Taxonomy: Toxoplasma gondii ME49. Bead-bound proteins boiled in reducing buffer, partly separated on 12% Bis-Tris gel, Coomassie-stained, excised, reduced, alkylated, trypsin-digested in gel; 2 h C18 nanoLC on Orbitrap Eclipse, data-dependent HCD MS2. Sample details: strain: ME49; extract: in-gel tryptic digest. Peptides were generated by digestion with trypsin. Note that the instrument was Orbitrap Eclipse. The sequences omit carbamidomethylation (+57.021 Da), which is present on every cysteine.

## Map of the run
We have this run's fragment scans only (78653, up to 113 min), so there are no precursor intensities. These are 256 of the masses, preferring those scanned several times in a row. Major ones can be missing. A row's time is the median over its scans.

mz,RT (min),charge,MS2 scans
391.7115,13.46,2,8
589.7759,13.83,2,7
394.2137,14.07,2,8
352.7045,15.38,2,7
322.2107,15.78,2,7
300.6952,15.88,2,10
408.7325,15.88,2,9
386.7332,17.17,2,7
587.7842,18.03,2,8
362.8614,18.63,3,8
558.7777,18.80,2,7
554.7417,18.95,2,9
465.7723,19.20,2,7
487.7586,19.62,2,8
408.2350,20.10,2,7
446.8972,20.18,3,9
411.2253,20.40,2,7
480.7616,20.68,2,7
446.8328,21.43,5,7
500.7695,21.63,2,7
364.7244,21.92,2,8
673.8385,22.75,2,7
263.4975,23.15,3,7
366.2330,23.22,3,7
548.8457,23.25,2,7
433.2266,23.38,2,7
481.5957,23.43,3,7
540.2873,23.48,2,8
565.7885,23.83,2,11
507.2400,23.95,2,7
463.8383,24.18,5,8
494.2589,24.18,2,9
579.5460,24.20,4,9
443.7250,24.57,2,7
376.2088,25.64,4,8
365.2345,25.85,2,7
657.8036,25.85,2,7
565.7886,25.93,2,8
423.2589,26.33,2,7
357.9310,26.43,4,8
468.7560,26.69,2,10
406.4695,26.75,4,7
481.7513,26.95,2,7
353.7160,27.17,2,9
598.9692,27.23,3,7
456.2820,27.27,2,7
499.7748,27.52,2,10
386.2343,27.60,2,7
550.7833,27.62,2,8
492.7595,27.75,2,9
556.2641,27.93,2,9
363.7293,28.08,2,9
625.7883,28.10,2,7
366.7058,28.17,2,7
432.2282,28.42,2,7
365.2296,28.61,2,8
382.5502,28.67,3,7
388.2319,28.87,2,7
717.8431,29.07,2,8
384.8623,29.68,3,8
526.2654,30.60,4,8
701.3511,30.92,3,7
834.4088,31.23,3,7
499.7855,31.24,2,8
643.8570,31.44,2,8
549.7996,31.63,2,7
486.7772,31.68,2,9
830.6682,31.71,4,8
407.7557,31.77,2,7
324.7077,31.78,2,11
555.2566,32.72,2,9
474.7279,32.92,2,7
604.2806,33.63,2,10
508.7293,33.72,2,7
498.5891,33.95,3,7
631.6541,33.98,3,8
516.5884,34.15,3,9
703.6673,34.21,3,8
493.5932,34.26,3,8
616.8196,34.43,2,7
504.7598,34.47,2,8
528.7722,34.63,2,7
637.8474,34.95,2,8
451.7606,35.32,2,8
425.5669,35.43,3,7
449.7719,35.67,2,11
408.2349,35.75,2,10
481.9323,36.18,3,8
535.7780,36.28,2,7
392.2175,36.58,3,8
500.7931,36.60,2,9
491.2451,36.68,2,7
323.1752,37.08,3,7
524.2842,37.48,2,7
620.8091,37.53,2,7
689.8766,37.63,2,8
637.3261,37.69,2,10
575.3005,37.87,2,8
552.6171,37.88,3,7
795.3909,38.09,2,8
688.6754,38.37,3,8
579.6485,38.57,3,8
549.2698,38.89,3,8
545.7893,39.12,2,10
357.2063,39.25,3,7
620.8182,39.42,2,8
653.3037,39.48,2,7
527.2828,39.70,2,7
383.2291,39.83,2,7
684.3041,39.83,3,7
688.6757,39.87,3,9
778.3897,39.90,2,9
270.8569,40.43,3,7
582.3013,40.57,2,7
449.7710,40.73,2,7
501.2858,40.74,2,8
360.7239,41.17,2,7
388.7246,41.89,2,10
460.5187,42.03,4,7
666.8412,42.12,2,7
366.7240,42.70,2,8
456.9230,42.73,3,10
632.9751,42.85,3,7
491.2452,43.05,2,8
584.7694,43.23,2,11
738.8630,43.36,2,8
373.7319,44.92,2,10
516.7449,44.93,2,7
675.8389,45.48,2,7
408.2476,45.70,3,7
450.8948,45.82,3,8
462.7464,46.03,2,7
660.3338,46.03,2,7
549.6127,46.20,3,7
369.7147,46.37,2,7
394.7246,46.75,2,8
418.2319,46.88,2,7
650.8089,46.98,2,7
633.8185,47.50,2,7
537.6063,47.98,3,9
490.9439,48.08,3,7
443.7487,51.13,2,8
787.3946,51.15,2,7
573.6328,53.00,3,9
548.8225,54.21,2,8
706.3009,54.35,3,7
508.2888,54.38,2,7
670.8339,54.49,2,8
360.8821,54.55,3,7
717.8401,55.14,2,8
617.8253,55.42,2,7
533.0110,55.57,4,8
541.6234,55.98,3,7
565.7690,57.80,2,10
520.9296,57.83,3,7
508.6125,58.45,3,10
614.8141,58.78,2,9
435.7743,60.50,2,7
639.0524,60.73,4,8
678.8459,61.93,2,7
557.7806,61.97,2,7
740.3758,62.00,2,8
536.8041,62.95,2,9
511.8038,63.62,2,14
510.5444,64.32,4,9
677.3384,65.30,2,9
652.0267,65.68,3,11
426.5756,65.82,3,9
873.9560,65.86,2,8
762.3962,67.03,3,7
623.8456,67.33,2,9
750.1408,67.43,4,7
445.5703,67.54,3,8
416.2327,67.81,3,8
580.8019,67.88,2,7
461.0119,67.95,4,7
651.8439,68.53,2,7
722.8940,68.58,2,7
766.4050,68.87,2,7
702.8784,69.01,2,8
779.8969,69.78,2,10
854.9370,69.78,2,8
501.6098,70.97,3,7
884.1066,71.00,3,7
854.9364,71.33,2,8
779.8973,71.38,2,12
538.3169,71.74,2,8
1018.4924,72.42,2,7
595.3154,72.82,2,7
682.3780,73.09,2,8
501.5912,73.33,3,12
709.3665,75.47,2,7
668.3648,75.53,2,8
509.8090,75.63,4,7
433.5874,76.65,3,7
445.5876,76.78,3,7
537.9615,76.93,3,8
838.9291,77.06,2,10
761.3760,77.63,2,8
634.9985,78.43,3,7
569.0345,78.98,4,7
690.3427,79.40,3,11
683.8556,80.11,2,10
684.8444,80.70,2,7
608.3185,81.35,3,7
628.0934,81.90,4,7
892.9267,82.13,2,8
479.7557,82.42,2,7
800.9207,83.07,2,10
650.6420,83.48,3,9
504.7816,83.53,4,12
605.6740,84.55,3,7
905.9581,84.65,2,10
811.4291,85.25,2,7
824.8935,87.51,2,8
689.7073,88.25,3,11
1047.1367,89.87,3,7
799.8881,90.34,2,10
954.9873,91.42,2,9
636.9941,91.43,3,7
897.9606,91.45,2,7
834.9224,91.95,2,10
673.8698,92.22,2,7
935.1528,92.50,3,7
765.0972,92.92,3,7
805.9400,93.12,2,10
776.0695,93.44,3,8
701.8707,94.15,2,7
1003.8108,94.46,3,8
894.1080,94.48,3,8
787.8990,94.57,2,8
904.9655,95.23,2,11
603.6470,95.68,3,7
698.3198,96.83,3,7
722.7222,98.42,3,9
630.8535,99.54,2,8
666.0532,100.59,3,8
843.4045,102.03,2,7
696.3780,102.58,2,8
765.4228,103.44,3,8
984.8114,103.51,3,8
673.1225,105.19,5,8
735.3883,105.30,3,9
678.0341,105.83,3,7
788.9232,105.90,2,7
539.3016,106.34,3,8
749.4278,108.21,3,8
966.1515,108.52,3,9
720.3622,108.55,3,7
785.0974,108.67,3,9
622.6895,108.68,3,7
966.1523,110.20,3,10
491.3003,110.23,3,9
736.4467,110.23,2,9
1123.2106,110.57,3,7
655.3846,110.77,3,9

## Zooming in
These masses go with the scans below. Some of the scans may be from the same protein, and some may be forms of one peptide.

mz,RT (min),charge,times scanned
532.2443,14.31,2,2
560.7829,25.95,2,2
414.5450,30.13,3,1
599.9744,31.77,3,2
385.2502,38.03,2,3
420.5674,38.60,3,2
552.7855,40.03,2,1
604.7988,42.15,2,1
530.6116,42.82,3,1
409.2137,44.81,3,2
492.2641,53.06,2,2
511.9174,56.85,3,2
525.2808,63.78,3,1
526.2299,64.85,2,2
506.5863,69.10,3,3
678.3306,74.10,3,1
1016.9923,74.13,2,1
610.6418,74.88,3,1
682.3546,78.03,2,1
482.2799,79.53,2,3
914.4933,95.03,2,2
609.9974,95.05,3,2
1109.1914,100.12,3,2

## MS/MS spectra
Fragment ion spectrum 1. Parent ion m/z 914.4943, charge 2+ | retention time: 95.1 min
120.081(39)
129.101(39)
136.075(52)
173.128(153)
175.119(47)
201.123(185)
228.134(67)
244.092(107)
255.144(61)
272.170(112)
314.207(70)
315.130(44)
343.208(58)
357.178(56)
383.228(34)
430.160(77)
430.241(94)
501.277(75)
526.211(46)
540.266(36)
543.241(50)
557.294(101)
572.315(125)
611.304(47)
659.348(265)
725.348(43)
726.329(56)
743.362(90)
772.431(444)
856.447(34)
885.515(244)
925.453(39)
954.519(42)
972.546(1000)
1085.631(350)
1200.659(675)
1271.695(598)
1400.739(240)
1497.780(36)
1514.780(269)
Fragment ions:
ion	m/z
y1 +R	175.12
y2 +P	272.17
y3 +A	343.21
y4 +S	430.24
y5 +A	501.28
y6 +A	572.32
y7 +S	659.35
y8 +L	772.43
y9 +I	885.52
y10 +S	972.55
y11 +I	1085.63
y12 +D	1200.66
y13 +A	1271.70
y14 +E	1400.74
y15 +N	1514.78
b2 +SL	201.12
b3 +L	314.21
b5 +NE	557.29
b7 +AD	743.36
b8 +I	856.45
y2-NH3	255.14
b5-NH3	540.27
b6-NH3	611.30
b7-H2O	725.35
b7-NH3	726.33
a2	173.13
internal LN	228.13
internal NE	244.09
internal NEA	315.13
internal LNE	357.18
Proposed sequence: SLLNEADISILSAASAPR (0.99)

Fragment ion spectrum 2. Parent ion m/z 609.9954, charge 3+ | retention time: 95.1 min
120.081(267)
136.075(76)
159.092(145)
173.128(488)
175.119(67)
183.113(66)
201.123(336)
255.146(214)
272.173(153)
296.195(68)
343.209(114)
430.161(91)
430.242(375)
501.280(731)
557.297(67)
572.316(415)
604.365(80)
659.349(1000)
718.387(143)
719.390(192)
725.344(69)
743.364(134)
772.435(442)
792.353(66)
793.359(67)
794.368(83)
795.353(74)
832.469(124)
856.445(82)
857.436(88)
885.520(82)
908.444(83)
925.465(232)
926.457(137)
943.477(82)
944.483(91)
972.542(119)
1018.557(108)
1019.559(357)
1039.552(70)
Same neutral mass as scan 1, at another charge and at about the same time. Recurring here: that scan's y3, y4, y5, y6, y7, y8, y9 and y10.
Fragment ions:
ion	m/z
y1 +R	175.12
y2 +P	272.17
y3 +A	343.21
y4 +S	430.24
y5 +A	501.28
y6 +A	572.32
y7 +S	659.35
y8 +L	772.44
y9 +I	885.52
y10 +S	972.54
b2 +SL	201.12
b5 +LNE	557.30
b7 +AD	743.36
b8 +I	856.45
b9 +S	943.48
y2-NH3	255.15
b2-H2O	183.11
b3-H2O	296.20
b7-H2O	725.34
b9-H2O	925.47
b9-NH3	926.46
a2	173.13
internal NEAD	430.16
b9 M+1	944.48
Proposed sequence: SLLNEADISILSAASAPR (0.90)

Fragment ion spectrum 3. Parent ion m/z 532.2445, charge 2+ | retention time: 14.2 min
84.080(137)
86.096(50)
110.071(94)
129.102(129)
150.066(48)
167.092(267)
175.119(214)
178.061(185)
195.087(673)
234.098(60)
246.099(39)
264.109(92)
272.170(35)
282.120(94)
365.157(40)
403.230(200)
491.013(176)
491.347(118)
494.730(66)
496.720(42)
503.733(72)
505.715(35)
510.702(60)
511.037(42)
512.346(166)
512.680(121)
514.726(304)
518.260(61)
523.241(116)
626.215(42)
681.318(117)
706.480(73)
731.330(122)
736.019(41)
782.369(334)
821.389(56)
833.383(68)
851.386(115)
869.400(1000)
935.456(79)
Fragment ions:
ion	m/z
y1 +R	175.12
y3 +ID	403.23
y4 +D	518.26
y5 +Y	681.32
y6 +T	782.37
y7 +S	869.40
y8 2+ +H	503.73
b2 +GH	195.09
b3 +S	282.12
y7-H2O	851.39
y8-H2O 2+	494.73
b3-H2O	264.11
b4-H2O	365.16
a2	167.09
parent-H2O 2+	523.24
immonium L/I	86.10
immonium H	110.07
Proposed sequence: GHSTYDIDR (0.99)

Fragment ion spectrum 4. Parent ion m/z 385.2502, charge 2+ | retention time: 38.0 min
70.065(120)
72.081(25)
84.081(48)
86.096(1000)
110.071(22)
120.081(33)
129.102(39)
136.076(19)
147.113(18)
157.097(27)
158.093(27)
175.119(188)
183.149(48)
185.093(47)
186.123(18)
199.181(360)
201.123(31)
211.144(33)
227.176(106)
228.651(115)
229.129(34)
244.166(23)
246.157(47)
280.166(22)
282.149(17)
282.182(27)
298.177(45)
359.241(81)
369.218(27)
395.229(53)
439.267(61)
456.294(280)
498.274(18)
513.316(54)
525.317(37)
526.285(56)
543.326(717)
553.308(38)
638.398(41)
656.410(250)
Fragment ions:
ion	m/z
y1 +R	175.12
y2 +A	246.16
y3 +L	359.24
y4 +P	456.29
y4 2+	228.65
y5 +S	543.33
y6 +L	656.41
b2 +IL	227.18
y1-NH3	158.09
y2-NH3	229.13
y4-NH3	439.27
y5-H2O	525.32
y6-H2O	638.40
a2	199.18
internal SP-CO	157.10
internal PL-CO	183.15
internal SP	185.09
internal LS	201.12
internal PL	211.14
internal LSP-H2O	280.17
internal PLA	282.18
internal LSP	298.18
immonium P	70.07
immonium L/I	86.10
Proposed sequence: ILSPLAR (0.70); else LLSPLAR (0.25)
Leucine and isoleucine cannot be told apart here.

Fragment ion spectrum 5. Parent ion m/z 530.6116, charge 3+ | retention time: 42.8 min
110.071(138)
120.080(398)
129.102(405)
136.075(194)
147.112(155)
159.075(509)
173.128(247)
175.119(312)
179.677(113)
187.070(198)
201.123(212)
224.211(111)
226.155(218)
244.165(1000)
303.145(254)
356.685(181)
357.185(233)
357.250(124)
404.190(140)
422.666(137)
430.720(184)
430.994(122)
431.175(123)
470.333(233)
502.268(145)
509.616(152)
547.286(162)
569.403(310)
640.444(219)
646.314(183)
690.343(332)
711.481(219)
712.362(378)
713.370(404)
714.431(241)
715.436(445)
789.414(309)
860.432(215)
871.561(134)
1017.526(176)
Fragment ions:
ion	m/z
y1 +K	147.11
y2 +P	244.17
y3 +L	357.25
y4 +L	470.33
y5 +V	569.40
y6 +A	640.44
y7 +A	711.48
b2 +DA	187.07
y1-H2O	129.10
y2-H2O	226.16
b8-H2O 2+	431.18
a2	159.08
Proposed sequence: DANKESSM[+15.9949]AAVLLPK (0.99)

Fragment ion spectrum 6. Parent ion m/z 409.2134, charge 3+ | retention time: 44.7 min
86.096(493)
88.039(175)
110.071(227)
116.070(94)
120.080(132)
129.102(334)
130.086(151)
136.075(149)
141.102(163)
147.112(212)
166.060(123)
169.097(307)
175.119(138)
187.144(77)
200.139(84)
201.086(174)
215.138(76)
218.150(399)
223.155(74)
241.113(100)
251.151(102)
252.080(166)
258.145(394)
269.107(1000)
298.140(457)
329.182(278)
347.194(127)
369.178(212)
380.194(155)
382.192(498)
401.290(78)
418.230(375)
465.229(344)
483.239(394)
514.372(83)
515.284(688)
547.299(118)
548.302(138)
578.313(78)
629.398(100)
Fragment ions:
ion	m/z
y1 +K	147.11
y2 +A	218.15
y3 +E	347.19
y4 +A	418.23
y5 +P	515.28
y5 2+	258.15
b2 +MH	269.11
b3 +L	382.19
b4 +T	483.24
y1-H2O	129.10
y1-NH3	130.09
y2-H2O	200.14
y3-H2O	329.18
b4-H2O	465.23
b5-H2O	578.31
a2	241.11
internal PA-CO	141.10
internal PA	169.10
internal LT-CO	187.14
internal AE	201.09
internal LT	215.14
internal HL-CO	223.16
internal HL	251.15
internal PAE	298.14
internal PAEA	369.18
immonium L/I	86.10
immonium D	88.04
immonium H	110.07
Proposed sequence: MHLTLDPAEAK (0.99)

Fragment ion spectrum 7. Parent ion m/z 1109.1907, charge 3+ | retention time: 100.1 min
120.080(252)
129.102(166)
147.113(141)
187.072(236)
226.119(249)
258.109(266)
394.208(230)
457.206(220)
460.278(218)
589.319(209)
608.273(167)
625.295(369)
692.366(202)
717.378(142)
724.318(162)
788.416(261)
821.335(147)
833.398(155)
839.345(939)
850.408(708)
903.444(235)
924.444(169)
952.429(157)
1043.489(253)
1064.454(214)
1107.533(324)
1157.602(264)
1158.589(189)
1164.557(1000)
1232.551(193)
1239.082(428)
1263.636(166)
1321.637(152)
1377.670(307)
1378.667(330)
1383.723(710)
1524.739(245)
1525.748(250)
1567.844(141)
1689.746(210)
Fragment ions:
ion	m/z
y1 +K	147.11
y4 +ALE	460.28
y5 +E	589.32
y6 +Q	717.38
y7 +A	788.42
y8 +D	903.44
y10 +GF	1107.53
y11 +G	1164.56
y12 +V	1263.64
y14 +GG	1377.67
y15 +F	1524.74
b5	457.21
b7 +PA	625.30
b9 +PQ	850.41
b12 +PPI	1157.60
y1-H2O	129.10
b7-NH3	608.27
internal GE	187.07
internal PQ	226.12
internal QE	258.11
internal PAPQ	394.21
immonium F	120.08
y14 M+1	1378.67
y15 M+1	1525.75
Proposed sequence: QAAGEPAPQPPIADDDDIFGGVGGFDAQEALEK (0.90)

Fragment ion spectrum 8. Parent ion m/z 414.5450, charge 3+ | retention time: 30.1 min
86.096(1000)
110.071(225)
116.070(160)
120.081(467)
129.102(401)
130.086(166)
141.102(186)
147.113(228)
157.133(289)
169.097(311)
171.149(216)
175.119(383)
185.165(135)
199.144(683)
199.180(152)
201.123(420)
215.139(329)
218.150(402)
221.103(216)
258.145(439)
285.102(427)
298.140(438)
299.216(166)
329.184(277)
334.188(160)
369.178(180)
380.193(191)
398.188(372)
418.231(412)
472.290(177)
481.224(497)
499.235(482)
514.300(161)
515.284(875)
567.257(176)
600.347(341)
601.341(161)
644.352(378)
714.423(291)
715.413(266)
Relative to scan 6, the neutral mass is about 15.99 Da heavier. The peaks in common include scan 6's y1, y2, y4, y5 and y5 2+. Shifted by that mass: scan 6's b2 to 285.10, b3 to 398.19, b4 to 499.24.
Fragment ions:
ion	m/z
y1 +K	147.11
y2 +A	218.15
y4 +AE	418.23
y5 +P	515.28
y5 2+	258.15
b2 +M[+15.9949]H	285.10
b3 +L	398.19
b4 +T	499.24
y1-H2O	129.10
y1-NH3	130.09
y2-NH3	201.12
y3-H2O	329.18
b2-CH4SO	221.10
b3-CH4SO	334.19
b4-H2O	481.22
internal PA-CO	141.10
internal PA	169.10
internal LT	215.14
internal PAE	298.14
internal PAEA	369.18
immonium L/I	86.10
immonium H	110.07
Proposed sequence: M[+15.9949]HLTLDPAEAK (0.99)

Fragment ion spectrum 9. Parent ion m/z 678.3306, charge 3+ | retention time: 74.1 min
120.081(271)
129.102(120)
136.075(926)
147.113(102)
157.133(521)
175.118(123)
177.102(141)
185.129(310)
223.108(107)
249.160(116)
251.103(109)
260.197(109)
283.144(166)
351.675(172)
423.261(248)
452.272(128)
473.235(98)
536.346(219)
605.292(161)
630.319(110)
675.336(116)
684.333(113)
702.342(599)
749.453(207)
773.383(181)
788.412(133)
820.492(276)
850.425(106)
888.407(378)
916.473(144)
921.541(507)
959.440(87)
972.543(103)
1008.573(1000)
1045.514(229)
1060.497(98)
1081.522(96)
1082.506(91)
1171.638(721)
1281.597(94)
Fragment ions:
ion	m/z
y1 +R	175.12
y5	605.29
y6 +P	702.34
y6 2+	351.68
y7 +A	773.38
y8 +D	888.41
y9 +A	959.44
y10 +T	1060.50
y6-H2O	684.33
b7-H2O	630.32
immonium F	120.08
Proposed sequence: ATLGSFAPVETADAPSVEDR (0.90)
Another precursor seems to contribute: ALYSTANVLYIK [z=2] - y1 147.11, b2 185.13, y2 260.20, y3 423.26, y4 536.35, y6 749.45, y7 820.49, y8 921.54, y9 1008.57, y10 1171.64

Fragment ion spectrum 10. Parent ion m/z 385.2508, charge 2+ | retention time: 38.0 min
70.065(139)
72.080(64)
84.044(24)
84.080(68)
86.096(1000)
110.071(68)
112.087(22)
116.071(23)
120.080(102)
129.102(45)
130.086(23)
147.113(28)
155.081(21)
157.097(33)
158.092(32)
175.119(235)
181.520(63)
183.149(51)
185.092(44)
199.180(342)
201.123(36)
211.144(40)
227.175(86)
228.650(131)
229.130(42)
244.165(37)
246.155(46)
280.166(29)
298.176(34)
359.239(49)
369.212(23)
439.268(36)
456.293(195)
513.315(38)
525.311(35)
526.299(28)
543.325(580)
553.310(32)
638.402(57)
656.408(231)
Fragment ions:
ion	m/z
y1 +R	175.12
y2 +A	246.16
y3 +L	359.24
y4 +P	456.29
y4 2+	228.65
y5 +S	543.33
y6 +L	656.41
b2 +IL	227.18
y1-NH3	158.09
y2-NH3	229.13
y4-NH3	439.27
y5-H2O	525.31
y5-NH3	526.30
y6-H2O	638.40
a2	199.18
internal SP-CO	157.10
internal PL-CO	183.15
internal SP	185.09
internal LS	201.12
internal PL	211.14
internal LSP-H2O	280.17
internal LSP	298.18
internal SPLA	369.21
immonium P	70.07
immonium L/I	86.10
immonium R-NH3	112.09
Proposed sequence: ILSPLAR (0.70); else LLSPLAR (0.25)
Leucine and isoleucine cannot be told apart here.

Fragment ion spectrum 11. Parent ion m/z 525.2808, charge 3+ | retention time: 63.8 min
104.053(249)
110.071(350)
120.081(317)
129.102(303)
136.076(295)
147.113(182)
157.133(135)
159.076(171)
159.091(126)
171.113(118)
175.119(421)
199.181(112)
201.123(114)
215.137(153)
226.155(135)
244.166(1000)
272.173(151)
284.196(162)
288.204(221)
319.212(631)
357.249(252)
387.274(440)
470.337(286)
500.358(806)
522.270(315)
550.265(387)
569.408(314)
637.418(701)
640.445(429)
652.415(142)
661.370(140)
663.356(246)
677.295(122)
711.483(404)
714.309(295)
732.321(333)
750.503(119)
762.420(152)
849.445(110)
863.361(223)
Relative to scan 5, this peptide measures about 15.99 Da lighter. Recurring here: scan 5's y1, y2, y3, y4, y5, y6 and y7.
Fragment ions:
ion	m/z
y1 +K	147.11
y2 +P	244.17
y3 +L	357.25
y4 +L	470.34
y5 +V	569.41
y6 +A	640.45
y7 +A	711.48
b7	732.32
b8 +M	863.36
y1-H2O	129.10
y2-H2O	226.16
b7-H2O	714.31
a2	159.08
internal AVL	284.20
immonium M	104.05
Proposed sequence: DANKESSMAAVLLPK (0.99)

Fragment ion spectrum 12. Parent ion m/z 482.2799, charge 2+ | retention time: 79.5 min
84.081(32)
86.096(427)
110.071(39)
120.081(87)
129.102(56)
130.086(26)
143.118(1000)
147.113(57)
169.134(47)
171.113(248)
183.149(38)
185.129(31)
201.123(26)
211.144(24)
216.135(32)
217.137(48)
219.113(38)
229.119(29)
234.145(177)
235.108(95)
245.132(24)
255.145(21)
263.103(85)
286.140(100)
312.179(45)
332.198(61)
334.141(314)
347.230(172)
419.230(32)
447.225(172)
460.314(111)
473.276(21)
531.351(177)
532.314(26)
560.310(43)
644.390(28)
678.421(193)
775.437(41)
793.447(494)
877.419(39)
Fragment ions:
ion	m/z
y1 +K	147.11
y2 +S	234.15
y3 +L	347.23
y4 +L	460.31
y5 +A	531.35
y6 +F	678.42
y7 +D	793.45
b2 +GL	171.11
b3 +D	286.14
y1-H2O	129.10
y1-NH3	130.09
y2-H2O	216.14
y7-H2O	775.44
a2	143.12
parent-H2O 2+	473.28
internal AL	185.13
internal LS	201.12
internal FA	219.11
internal LD	229.12
internal DF-CO	235.11
internal DF	263.10
internal FAL	332.20
internal DFA	334.14
internal LDFA	447.23
immonium K-NH3	84.08
immonium L/I	86.10
immonium F	120.08
Proposed sequence: GLDFALLSK (0.99)

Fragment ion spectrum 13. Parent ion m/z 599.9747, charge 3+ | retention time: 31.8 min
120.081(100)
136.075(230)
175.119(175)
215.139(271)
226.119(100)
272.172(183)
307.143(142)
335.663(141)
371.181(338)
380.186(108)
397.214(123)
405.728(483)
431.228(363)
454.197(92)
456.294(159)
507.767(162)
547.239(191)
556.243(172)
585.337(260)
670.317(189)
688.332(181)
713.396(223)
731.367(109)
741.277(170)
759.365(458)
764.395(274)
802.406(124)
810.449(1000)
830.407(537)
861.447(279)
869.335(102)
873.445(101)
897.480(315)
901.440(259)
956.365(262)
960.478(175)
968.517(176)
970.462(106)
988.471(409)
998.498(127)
Fragment ions:
ion	m/z
y1 +R	175.12
y2 +P	272.17
y4 +AL	456.29
y5 +E	585.34
y6 +Q	713.40
y7 +P	810.45
y7 2+	405.73
y8 +S	897.48
y9 +A	968.52
b6	688.33
b7 +A	759.37
b7 2+	380.19
b8 +A	830.41
b9 +A	901.44
b10 +S	988.47
y7-NH3 2+	397.21
b6-H2O	670.32
b6-H2O 2+	335.66
b7-H2O 2+	371.18
b10-H2O	970.46
a7	731.37
a8	802.41
a9	873.45
a10	960.48
internal PQ	226.12
Proposed sequence: RTEEATAAASPQEALPR (0.99)

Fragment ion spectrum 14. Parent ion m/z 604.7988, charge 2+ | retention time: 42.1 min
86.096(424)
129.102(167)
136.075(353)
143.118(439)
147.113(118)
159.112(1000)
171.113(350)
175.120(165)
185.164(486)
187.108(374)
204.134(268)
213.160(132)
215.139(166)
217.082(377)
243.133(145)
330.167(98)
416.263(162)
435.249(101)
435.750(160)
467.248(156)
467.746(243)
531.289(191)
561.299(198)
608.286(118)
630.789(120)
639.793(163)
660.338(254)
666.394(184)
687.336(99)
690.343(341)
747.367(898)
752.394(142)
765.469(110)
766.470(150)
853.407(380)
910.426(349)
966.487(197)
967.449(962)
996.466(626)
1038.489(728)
Fragment ions:
ion	m/z
y1 +R	175.12
y3 +LQ	416.26
y4 +D	531.29
y5 +E	660.34
y6 +S	747.37
y7 +Y	910.43
y8 +G	967.45
y9 +A	1038.49
b2 +GL	171.11
a2	143.12
internal SE	217.08
immonium L/I	86.10
immonium Y	136.08
Proposed sequence: GLAGYSEDLQR (0.99)

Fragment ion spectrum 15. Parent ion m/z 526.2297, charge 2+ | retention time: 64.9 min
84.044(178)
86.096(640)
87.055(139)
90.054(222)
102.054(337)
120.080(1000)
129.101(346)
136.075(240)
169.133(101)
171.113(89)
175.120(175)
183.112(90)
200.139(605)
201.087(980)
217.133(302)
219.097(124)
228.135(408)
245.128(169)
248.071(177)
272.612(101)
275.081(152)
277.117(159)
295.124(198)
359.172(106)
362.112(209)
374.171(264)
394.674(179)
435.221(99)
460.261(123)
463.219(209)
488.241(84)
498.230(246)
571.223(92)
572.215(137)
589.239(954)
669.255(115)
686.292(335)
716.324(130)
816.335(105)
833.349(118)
Fragment ions:
ion	m/z
y1 +A	90.05
y2 +E	219.10
y4 +PF	463.22
b2 +NL	228.14
b5 +SCN	589.24
b6 +P	686.29
b7 +F	833.35
y2-H2O	201.09
b5-H2O	571.22
b5-NH3	572.22
b7-NH3	816.34
a1	87.06
a2	200.14
internal PF-CO	217.13
internal PF	245.13
internal SC	248.07
internal CN	275.08
internal FE	277.12
internal NPF	359.17
internal SCN	362.11
internal PFE	374.17
immonium E-H2O	84.04
immonium L/I	86.10
immonium E	102.05
immonium F	120.08
Proposed sequence: NLSCNPFEA (0.99)

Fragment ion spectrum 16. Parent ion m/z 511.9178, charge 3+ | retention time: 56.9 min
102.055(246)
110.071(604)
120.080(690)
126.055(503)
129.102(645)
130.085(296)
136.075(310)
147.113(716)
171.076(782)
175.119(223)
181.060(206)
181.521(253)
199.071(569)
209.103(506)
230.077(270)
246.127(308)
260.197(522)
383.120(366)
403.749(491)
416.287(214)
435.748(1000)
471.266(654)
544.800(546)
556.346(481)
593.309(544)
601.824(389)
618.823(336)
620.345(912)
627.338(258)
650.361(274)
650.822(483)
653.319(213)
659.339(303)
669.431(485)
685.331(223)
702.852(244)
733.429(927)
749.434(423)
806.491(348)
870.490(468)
Fragment ions:
ion	m/z
y1 +K	147.11
y2 +L	260.20
y4 +GV	416.29
y6 +GM[+15.9949]	620.35
y7 +L	733.43
y8 +H	870.49
y8 2+	435.75
y9 2+ +A	471.27
y10 2+ +F	544.80
y11 2+ +N	601.82
y12 2+ +D	659.34
y13 2+ +S	702.85
y1-H2O	129.10
y1-NH3	130.09
y6-CH4SO	556.35
y7-CH4SO	669.43
y8-CH4SO	806.49
y8-CH4SO 2+	403.75
y11-NH3 2+	593.31
y12-CH4SO 2+	627.34
y12-NH3 2+	650.82
b2-H2O	199.07
a1	102.06
internal AH	209.10
internal DN	230.08
immonium H	110.07
immonium F	120.08
Proposed sequence: ESDNFAHLGM[+15.9949]GVLK (0.99)

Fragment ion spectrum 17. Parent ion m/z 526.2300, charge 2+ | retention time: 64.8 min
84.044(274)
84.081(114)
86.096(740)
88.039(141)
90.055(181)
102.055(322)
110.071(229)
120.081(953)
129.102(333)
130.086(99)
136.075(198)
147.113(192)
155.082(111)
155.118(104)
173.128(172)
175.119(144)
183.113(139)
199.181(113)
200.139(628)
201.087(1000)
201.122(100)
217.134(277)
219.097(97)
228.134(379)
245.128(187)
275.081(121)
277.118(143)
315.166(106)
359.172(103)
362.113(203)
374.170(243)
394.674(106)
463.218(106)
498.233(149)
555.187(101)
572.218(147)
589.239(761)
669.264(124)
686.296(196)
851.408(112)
The same precursor as scan 15 and at about the same time. Recurring here: that scan's b2, b5, b6, y1, y2 and y4.
Fragment ions:
ion	m/z
y1 +A	90.06
y2 +E	219.10
y4 +PF	463.22
b2 +NL	228.13
b3 +S	315.17
b5 +CN	589.24
b6 +P	686.30
y2-H2O	201.09
b5-NH3	572.22
b6-NH3	669.26
a2	200.14
internal LS-CO	173.13
internal LS-H2O	183.11
internal LS	201.12
internal PF-CO	217.13
internal PF	245.13
internal CN	275.08
internal FE	277.12
internal NPF	359.17
internal SCN	362.11
internal PFE	374.17
immonium E-H2O	84.04
immonium L/I	86.10
immonium E	102.06
immonium F	120.08
Proposed sequence: NLSCNPFEA (0.99)

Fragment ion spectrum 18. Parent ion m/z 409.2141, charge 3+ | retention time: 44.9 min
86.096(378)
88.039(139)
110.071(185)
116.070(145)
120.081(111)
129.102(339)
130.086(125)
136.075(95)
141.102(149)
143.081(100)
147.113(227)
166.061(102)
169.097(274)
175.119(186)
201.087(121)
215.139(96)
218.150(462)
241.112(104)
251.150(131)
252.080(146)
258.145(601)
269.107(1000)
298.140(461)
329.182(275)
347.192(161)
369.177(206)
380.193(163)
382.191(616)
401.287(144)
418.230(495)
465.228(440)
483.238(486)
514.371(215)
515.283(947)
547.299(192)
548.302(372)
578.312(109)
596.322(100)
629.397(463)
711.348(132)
Same precursor as scan 6 and at about the same time. Shared peaks include that scan's b3, b4, y1, y2, y3, y4, y5 and y5 2+.
Fragment ions:
ion	m/z
y1 +K	147.11
y2 +A	218.15
y3 +E	347.19
y4 +A	418.23
y5 +P	515.28
y5 2+	258.15
b2 +MH	269.11
b3 +L	382.19
b4 +T	483.24
b5 +L	596.32
b6 +D	711.35
y1-H2O	129.10
y1-NH3	130.09
y3-H2O	329.18
b4-H2O	465.23
b5-H2O	578.31
a2	241.11
internal PA-CO	141.10
internal PA	169.10
internal AE	201.09
internal LT	215.14
internal HL	251.15
internal PAE	298.14
internal PAEA	369.18
immonium L/I	86.10
immonium D	88.04
immonium H	110.07
Proposed sequence: MHLTLDPAEAK (0.99)

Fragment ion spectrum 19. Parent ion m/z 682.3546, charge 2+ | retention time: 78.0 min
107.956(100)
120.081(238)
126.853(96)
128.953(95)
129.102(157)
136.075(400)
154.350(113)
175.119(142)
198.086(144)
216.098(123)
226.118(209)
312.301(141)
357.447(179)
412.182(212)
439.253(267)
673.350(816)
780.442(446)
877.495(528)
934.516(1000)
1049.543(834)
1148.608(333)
Fragment ions:
ion	m/z
y1 +R	175.12
y6	780.44
y7 +P	877.50
y7 2+	439.25
y8 +G	934.52
y9 +D	1049.54
y10 +V	1148.61
b2 +QS	216.10
b2-H2O	198.09
b4-H2O	412.18
parent-H2O 2+	673.35
immonium F	120.08
Proposed sequence: QSVDGPPTFIFR (0.99)

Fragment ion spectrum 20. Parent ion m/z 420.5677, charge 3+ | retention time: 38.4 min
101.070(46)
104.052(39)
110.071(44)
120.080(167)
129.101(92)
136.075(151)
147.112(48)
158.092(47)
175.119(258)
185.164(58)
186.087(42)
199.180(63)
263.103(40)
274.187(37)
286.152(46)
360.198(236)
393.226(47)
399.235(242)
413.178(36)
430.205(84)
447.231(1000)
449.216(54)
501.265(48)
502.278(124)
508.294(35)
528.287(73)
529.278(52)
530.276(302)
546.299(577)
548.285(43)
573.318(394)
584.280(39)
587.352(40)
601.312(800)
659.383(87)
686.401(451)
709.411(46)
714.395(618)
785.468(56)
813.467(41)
Fragment ions:
ion	m/z
y1 +R	175.12
y3 +GQ	360.20
y4 +S	447.23
y5 +V	546.30
y6 +L	659.38
b3 +RLE	399.24
b4 +M	530.28
b5 +A	601.31
b6 +L	714.40
b7 +V	813.47
y1-NH3	158.09
y2-NH3	286.15
y4-NH3	430.21
y5-H2O	528.29
y5-NH3	529.28
b5-NH3	584.28
a4	502.28
a5	573.32
a6	686.40
a7	785.47
internal GQ	186.09
immonium Q	101.07
immonium M	104.05
Proposed sequence: RLEMALVSGQR (0.99)

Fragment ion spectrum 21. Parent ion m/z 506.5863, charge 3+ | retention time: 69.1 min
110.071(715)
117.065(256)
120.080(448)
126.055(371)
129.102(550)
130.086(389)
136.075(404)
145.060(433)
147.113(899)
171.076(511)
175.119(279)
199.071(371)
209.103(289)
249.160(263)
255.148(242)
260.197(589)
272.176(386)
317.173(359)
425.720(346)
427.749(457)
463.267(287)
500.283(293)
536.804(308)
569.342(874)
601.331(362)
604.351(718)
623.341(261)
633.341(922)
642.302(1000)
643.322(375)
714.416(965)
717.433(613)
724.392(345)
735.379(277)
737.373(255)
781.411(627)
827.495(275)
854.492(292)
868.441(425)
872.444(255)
Against scan 16, the neutral mass is about 15.99 Da lighter. Recurring here: scan 16's y1 and y2. Moved by the same mass, divided by the ion's charge: that scan's y6 to 604.35, y7 to 717.43, y8 to 854.49, y8 2+ to 427.75, y9 2+ to 463.27.
Fragment ions:
ion	m/z
y1 +K	147.11
y2 +L	260.20
y6	604.35
y7 +L	717.43
y8 +H	854.49
y8 2+	427.75
y9 2+ +A	463.27
y10 2+ +F	536.80
y1-H2O	129.10
y1-NH3	130.09
b2-H2O	199.07
immonium H	110.07
immonium F	120.08
Proposed sequence: ESDNFAHLGMGVLK (0.99)
Another precursor seems to contribute: WLLTPVER [z=2] - y1 175.12, y4 500.28, y5 601.33, y6 714.42, y7 827.50

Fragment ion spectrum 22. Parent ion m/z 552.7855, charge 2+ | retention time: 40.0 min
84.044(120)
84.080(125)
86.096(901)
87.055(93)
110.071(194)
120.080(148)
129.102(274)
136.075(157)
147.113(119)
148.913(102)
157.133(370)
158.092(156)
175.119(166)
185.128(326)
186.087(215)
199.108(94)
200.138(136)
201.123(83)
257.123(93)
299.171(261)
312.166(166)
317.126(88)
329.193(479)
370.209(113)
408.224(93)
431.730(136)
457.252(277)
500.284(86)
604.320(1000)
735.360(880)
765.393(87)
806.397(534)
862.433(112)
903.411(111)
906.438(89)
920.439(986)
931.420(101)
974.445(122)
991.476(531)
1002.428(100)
Fragment ions:
ion	m/z
y1 +R	175.12
y3 +PG	329.19
y4 +Q	457.25
y5 +F	604.32
y6 +M	735.36
y7 +A	806.40
y8 +N	920.44
y9 +A	991.48
b2 +IA	185.13
b3 +N	299.17
b4 +A	370.21
y1-NH3	158.09
y3-NH3	312.17
y8-NH3	903.41
y9-NH3	974.45
a2	157.13
internal AN	186.09
internal ANA	257.12
internal NAM	317.13
immonium Q-NH3	84.04
immonium L/I	86.10
immonium N	87.06
immonium F	120.08
Proposed sequence: IANAMFQPGR (0.99)

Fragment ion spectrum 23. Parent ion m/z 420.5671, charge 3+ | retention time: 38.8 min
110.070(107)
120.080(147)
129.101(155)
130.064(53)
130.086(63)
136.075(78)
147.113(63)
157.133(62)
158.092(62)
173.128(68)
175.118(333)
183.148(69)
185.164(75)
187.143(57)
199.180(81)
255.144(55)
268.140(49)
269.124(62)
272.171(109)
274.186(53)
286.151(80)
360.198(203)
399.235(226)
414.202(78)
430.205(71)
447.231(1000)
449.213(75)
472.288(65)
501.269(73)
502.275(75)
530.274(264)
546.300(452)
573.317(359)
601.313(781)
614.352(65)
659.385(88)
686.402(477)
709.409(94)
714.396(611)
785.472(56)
Same precursor as scan 20 and at about the same time. Recurring here: scan 20's b4, b5, b6, y1, y3, y4, y5 and y6.
Fragment ions:
ion	m/z
y1 +R	175.12
y3 +GQ	360.20
y4 +S	447.23
y5 +V	546.30
y6 +L	659.39
b3 +RLE	399.24
b4 +M	530.27
b5 +A	601.31
b6 +L	714.40
y1-NH3	158.09
y2-NH3	286.15
y4-NH3	430.21
a5	573.32
a6	686.40
Proposed sequence: RLEMALVSGQR (0.99)

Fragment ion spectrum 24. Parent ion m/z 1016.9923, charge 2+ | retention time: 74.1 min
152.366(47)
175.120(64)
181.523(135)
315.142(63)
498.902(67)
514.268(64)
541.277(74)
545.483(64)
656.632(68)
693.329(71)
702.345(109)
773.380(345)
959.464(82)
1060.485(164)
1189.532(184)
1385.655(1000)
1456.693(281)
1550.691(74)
Same neutral mass as scan 9, at another charge and at about the same time. Recurring here: scan 9's y1, y6, y7 and y10.
Fragment ions:
ion	m/z
y1 +R	175.12
y6	702.35
y7 +A	773.38
y10 +TAD	1060.49
y11 +E	1189.53
y13 +PV	1385.66
y13 2+	693.33
y14 +A	1456.69
Proposed sequence: ATLGSFAPVETADAPSVEDR (0.90)

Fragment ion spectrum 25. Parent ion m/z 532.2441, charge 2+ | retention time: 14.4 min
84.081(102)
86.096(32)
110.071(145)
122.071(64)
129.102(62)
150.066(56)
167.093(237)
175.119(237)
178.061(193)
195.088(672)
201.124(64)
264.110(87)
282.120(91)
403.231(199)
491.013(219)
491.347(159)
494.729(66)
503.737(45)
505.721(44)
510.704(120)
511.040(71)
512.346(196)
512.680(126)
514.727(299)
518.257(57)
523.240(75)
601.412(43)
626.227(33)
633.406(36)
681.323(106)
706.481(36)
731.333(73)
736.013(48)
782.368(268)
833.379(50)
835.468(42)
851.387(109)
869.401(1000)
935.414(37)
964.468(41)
Same precursor as scan 3 and at about the same time. The peaks in common include scan 3's b3, y1, y3, y4, y5, y6, y7 and y8 2+.
Fragment ions:
ion	m/z
y1 +R	175.12
y3 +ID	403.23
y4 +D	518.26
y5 +Y	681.32
y6 +T	782.37
y7 +S	869.40
y8 2+ +H	503.74
b2 +GH	195.09
b3 +S	282.12
y7-H2O	851.39
y8-H2O 2+	494.73
b3-H2O	264.11
a2	167.09
parent-H2O 2+	523.24
immonium L/I	86.10
immonium H	110.07
Proposed sequence: GHSTYDIDR (0.99)

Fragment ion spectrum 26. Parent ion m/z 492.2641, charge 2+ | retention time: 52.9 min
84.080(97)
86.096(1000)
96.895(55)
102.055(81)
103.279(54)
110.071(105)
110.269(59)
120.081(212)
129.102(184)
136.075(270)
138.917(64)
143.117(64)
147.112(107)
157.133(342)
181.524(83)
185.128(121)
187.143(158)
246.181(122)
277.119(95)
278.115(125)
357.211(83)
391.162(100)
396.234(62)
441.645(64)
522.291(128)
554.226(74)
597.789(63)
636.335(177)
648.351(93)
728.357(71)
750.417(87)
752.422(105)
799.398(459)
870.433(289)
Fragment ions:
ion	m/z
y1 +K	147.11
y2 +V	246.18
y4 +FE	522.29
y5 +N	636.34
y6 +Y	799.40
y7 +A	870.43
b2 +LA	185.13
y1-H2O	129.10
y3-H2O	357.21
a2	157.13
internal FE	277.12
internal YN	278.12
internal NFE	391.16
internal YNFE	554.23
immonium K-NH3	84.08
immonium L/I	86.10
immonium E	102.06
immonium F	120.08
immonium Y	136.08
Proposed sequence: LAYNFEVK (0.99)

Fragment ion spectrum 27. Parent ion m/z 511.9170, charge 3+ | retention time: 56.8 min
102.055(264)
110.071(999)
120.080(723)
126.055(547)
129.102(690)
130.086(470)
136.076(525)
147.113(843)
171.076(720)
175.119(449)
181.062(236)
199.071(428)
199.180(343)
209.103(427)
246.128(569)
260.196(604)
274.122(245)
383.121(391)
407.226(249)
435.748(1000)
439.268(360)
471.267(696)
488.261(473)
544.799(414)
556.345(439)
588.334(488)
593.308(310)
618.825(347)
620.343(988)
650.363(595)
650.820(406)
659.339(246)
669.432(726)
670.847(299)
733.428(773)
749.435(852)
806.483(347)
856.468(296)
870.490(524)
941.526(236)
Same precursor as scan 16 and at about the same time. Recurring here: that scan's y2, y6, y7, y8, y8 2+, y9 2+, y10 2+ and y12 2+.
Fragment ions:
ion	m/z
y1 +K	147.11
y2 +L	260.20
y6	620.34
y7 +L	733.43
y8 +H	870.49
y8 2+	435.75
y9 +A	941.53
y9 2+	471.27
y10 2+ +F	544.80
y12 2+ +DN	659.34
y1-H2O	129.10
y1-NH3	130.09
y6-CH4SO	556.35
y7-CH4SO	669.43
y9-CH4SO 2+	439.27
y11-NH3 2+	593.31
y12-NH3 2+	650.82
b2-H2O	199.07
a1	102.06
internal AH	209.10
immonium H	110.07
immonium F	120.08
Proposed sequence: ESDNFAHLGM[+15.9949]GVLK (0.99)

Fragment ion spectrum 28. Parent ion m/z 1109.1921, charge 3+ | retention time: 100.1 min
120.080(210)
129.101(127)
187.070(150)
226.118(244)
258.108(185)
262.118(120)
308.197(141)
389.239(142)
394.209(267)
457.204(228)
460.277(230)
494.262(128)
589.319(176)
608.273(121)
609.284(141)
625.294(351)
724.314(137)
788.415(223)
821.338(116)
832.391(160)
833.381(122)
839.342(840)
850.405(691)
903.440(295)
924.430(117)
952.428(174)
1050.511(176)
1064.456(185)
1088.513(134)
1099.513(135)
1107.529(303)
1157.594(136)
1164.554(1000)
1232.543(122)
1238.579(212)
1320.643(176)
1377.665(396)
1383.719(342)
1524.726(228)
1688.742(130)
The same precursor as scan 7 and at about the same time. Shared peaks include that scan's y4, y5, y7, y8, y10, y11, y14 and y15.
Fragment ions:
ion	m/z
y3 +LEK	389.24
y4 +A	460.28
y5 +E	589.32
y7 +AQ	788.42
y8 +D	903.44
y9 +F	1050.51
y10 +G	1107.53
y11 +G	1164.55
y13 +GV	1320.64
y14 +G	1377.67
y15 +F	1524.73
y24 2+	1238.58
b5	457.20
b7 +PA	625.29
b9 +PQ	850.41
b12 +PPI	1157.59
b17	1688.74
y1-H2O	129.10
b7-NH3	608.27
b9-H2O	832.39
b9-NH3	833.38
internal GE	187.07
internal PQ	226.12
internal QE	258.11
internal FGG	262.12
internal PPI	308.20
internal PAPQ	394.21
internal PPIAD	494.26
internal PPIADD	609.28
immonium F	120.08
Proposed sequence: QAAGEPAPQPPIADDDDIFGGVGGFDAQEALEK (0.99)

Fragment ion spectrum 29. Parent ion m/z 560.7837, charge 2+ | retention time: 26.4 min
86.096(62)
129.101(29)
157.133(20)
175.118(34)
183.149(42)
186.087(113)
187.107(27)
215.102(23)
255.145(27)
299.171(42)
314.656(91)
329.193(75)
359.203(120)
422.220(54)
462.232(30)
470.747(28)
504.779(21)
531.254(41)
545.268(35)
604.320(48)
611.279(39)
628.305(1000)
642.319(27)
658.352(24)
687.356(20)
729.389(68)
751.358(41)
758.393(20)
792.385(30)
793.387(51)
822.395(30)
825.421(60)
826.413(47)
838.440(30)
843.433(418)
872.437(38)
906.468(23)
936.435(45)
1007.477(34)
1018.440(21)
Relative to scan 22, this peptide measures about 16.00 Da heavier. Shared peaks include scan 22's b3, y1, y3 and y5. Moved by the same mass: scan 22's y6 to 751.36, y7 to 822.40, y8 to 936.44, y9 to 1007.48.
Fragment ions:
ion	m/z
y1 +R	175.12
y3 +PG	329.19
y5 +FQ	604.32
y6 +M[+15.9949]	751.36
y7 +A	822.40
y8 +N	936.44
y9 +A	1007.48
b3 +IAN	299.17
b7	792.39
y6-CH4SO	687.36
y7-CH4SO	758.39
y8-CH4SO	872.44
b8-CH4SO	825.42
a2	157.13
immonium L/I	86.10
Proposed sequence: IANAM[+15.9949]FQPGR (0.99)

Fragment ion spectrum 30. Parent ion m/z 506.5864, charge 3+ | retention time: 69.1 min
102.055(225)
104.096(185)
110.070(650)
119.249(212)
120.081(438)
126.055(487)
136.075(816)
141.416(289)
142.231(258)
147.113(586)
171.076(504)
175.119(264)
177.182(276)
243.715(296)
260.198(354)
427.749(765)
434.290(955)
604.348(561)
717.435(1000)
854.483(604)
The same precursor as scan 21 and at about the same time. Recurring here: that scan's y1, y2, y6, y7, y8 and y8 2+.
Fragment ions:
ion	m/z
y1 +K	147.11
y2 +L	260.20
y6	604.35
y7 +L	717.44
y8 +H	854.48
y8 2+	427.75
a1	102.06
immonium H	110.07
immonium F	120.08
Proposed sequence: ESDNFAHLGMGVLK (0.90)

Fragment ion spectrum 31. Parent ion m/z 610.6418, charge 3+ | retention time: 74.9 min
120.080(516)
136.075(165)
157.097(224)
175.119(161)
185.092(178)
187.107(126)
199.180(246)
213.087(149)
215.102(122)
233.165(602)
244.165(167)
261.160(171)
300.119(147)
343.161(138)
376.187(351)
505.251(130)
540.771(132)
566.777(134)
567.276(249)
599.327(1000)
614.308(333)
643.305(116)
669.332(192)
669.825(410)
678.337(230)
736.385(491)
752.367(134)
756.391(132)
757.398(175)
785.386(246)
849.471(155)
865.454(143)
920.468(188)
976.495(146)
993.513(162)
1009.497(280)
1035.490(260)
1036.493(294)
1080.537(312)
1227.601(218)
Fragment ions:
ion	m/z
y1 +R	175.12
y5	599.33
y6 +H	736.39
y7 +L	849.47
y8 +C	1009.50
y8 2+	505.25
y9 +A	1080.54
y9 2+	540.77
y10 +F	1227.60
y10 2+	614.31
y11 2+ +Q	678.34
y13 2+ +DV	785.39
b2 +LF	261.16
b3 +D	376.19
y11-NH3 2+	669.83
a2	233.17
internal DV-CO	187.11
internal DV	215.10
internal DVQ	343.16
immonium F	120.08
Proposed sequence: LFDVQFACLHPQQAR (0.99)

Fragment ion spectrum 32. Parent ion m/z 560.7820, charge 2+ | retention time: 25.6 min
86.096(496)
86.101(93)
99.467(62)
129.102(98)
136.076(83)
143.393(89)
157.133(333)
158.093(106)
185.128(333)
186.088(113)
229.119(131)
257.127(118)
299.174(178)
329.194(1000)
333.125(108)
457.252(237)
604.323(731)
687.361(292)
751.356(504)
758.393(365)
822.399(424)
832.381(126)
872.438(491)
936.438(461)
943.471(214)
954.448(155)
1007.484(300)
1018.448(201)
The same precursor as scan 29. The peaks in common include scan 29's b3, y3, y5, y6, y7, y8 and y9.
Fragment ions:
ion	m/z
y3 +PGR	329.19
y4 +Q	457.25
y5 +F	604.32
y6 +M[+15.9949]	751.36
y7 +A	822.40
y8 +N	936.44
y9 +A	1007.48
b2 +IA	185.13
b3 +N	299.17
y1-NH3	158.09
y6-CH4SO	687.36
y7-CH4SO	758.39
y8-CH4SO	872.44
y9-CH4SO	943.47
a2	157.13
internal AN	186.09
internal ANA	257.13
internal NAM[+15.9949]	333.13
immonium L/I	86.10
Proposed sequence: IANAM[+15.9949]FQPGR (0.99)

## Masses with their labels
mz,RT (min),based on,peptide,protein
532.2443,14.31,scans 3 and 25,GHSTYDIDR,Uncharacterized protein (S8EY22)
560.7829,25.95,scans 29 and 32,IANAM[+15.9949]FQPGR,RED family protein (A0A125YLV9)
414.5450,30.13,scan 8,M[+15.9949]HLTLDPAEAK,Uncharacterized protein (S8EY22)
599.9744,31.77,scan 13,RTEEATAAASPQEALPR,RED family protein (A0A125YLV9)
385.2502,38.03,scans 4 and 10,ILSPLAR (I or L uncertain),RED family protein (A0A125YLV9)
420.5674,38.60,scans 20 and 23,RLEMALVSGQR,RED family protein (A0A125YLV9)
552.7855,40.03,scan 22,IANAMFQPGR,RED family protein (A0A125YLV9)
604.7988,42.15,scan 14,GLAGYSEDLQR,RING-type domain-containing protein (S8F5P1)
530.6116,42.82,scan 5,DANKESSM[+15.9949]AAVLLPK,RED family protein (A0A125YLV9)
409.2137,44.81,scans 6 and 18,MHLTLDPAEAK,Uncharacterized protein (S8EY22)
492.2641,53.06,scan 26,LAYNFEVK,RED family protein (A0A125YLV9)
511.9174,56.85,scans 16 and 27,ESDNFAHLGM[+15.9949]GVLK,Uncharacterized protein (S8EY22)
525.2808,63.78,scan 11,DANKESSMAAVLLPK,RED family protein (A0A125YLV9)
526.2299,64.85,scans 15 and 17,NLSCNPFEA,Uncharacterized protein (S8EY22)
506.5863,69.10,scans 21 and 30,ESDNFAHLGMGVLK,Uncharacterized protein (S8EY22)
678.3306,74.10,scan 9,ATLGSFAPVETADAPSVEDR,RING-type domain-containing protein (S8F5P1)
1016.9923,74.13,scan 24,ATLGSFAPVETADAPSVEDR,RING-type domain-containing protein (S8F5P1)
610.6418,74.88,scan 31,LFDVQFACLHPQQAR,RED family protein (A0A125YLV9)
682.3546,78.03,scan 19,QSVDGPPTFIFR,RED family protein (A0A125YLV9)
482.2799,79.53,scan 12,GLDFALLSK,RED family protein (A0A125YLV9)
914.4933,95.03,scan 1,SLLNEADISILSAASAPR,RED family protein (A0A125YLV9)
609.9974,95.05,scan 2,SLLNEADISILSAASAPR,RED family protein (A0A125YLV9)
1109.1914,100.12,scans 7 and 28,QAAGEPAPQPPIADDDDIFGGVGGFDAQEALEK,RED family protein (A0A125YLV9)

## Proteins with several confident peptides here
- Scans 1, 2, 4, 5, 7, 10, 11, 12, 13, 19, 20, 22, 23, 26, 28, 29, 31 and 32: 11 peptides of RED family protein (TGME49_249360, A0A125YLV9). These scans cover residues 10-27, 138-146, 178-184, 186-200, 207-217, 220-237, 243-254, 268-282, 323-355 and 361-377 of its 586 residues.
- Scans 3, 6, 8, 15, 16, 17, 18, 21, 25, 27 and 30: 4 peptides of Uncharacterized protein (TGME49_312420, S8EY22). These scans cover residues 1018-1028, 1036-1049, 1053-1061 and 1078-1086 of its 1086 residues.
- Scans 9, 14 and 24: 2 peptides of RING-type domain-containing protein (TGME49_220570, S8F5P1). These scans cover residues 125-135 and 397-416 of its 700 residues.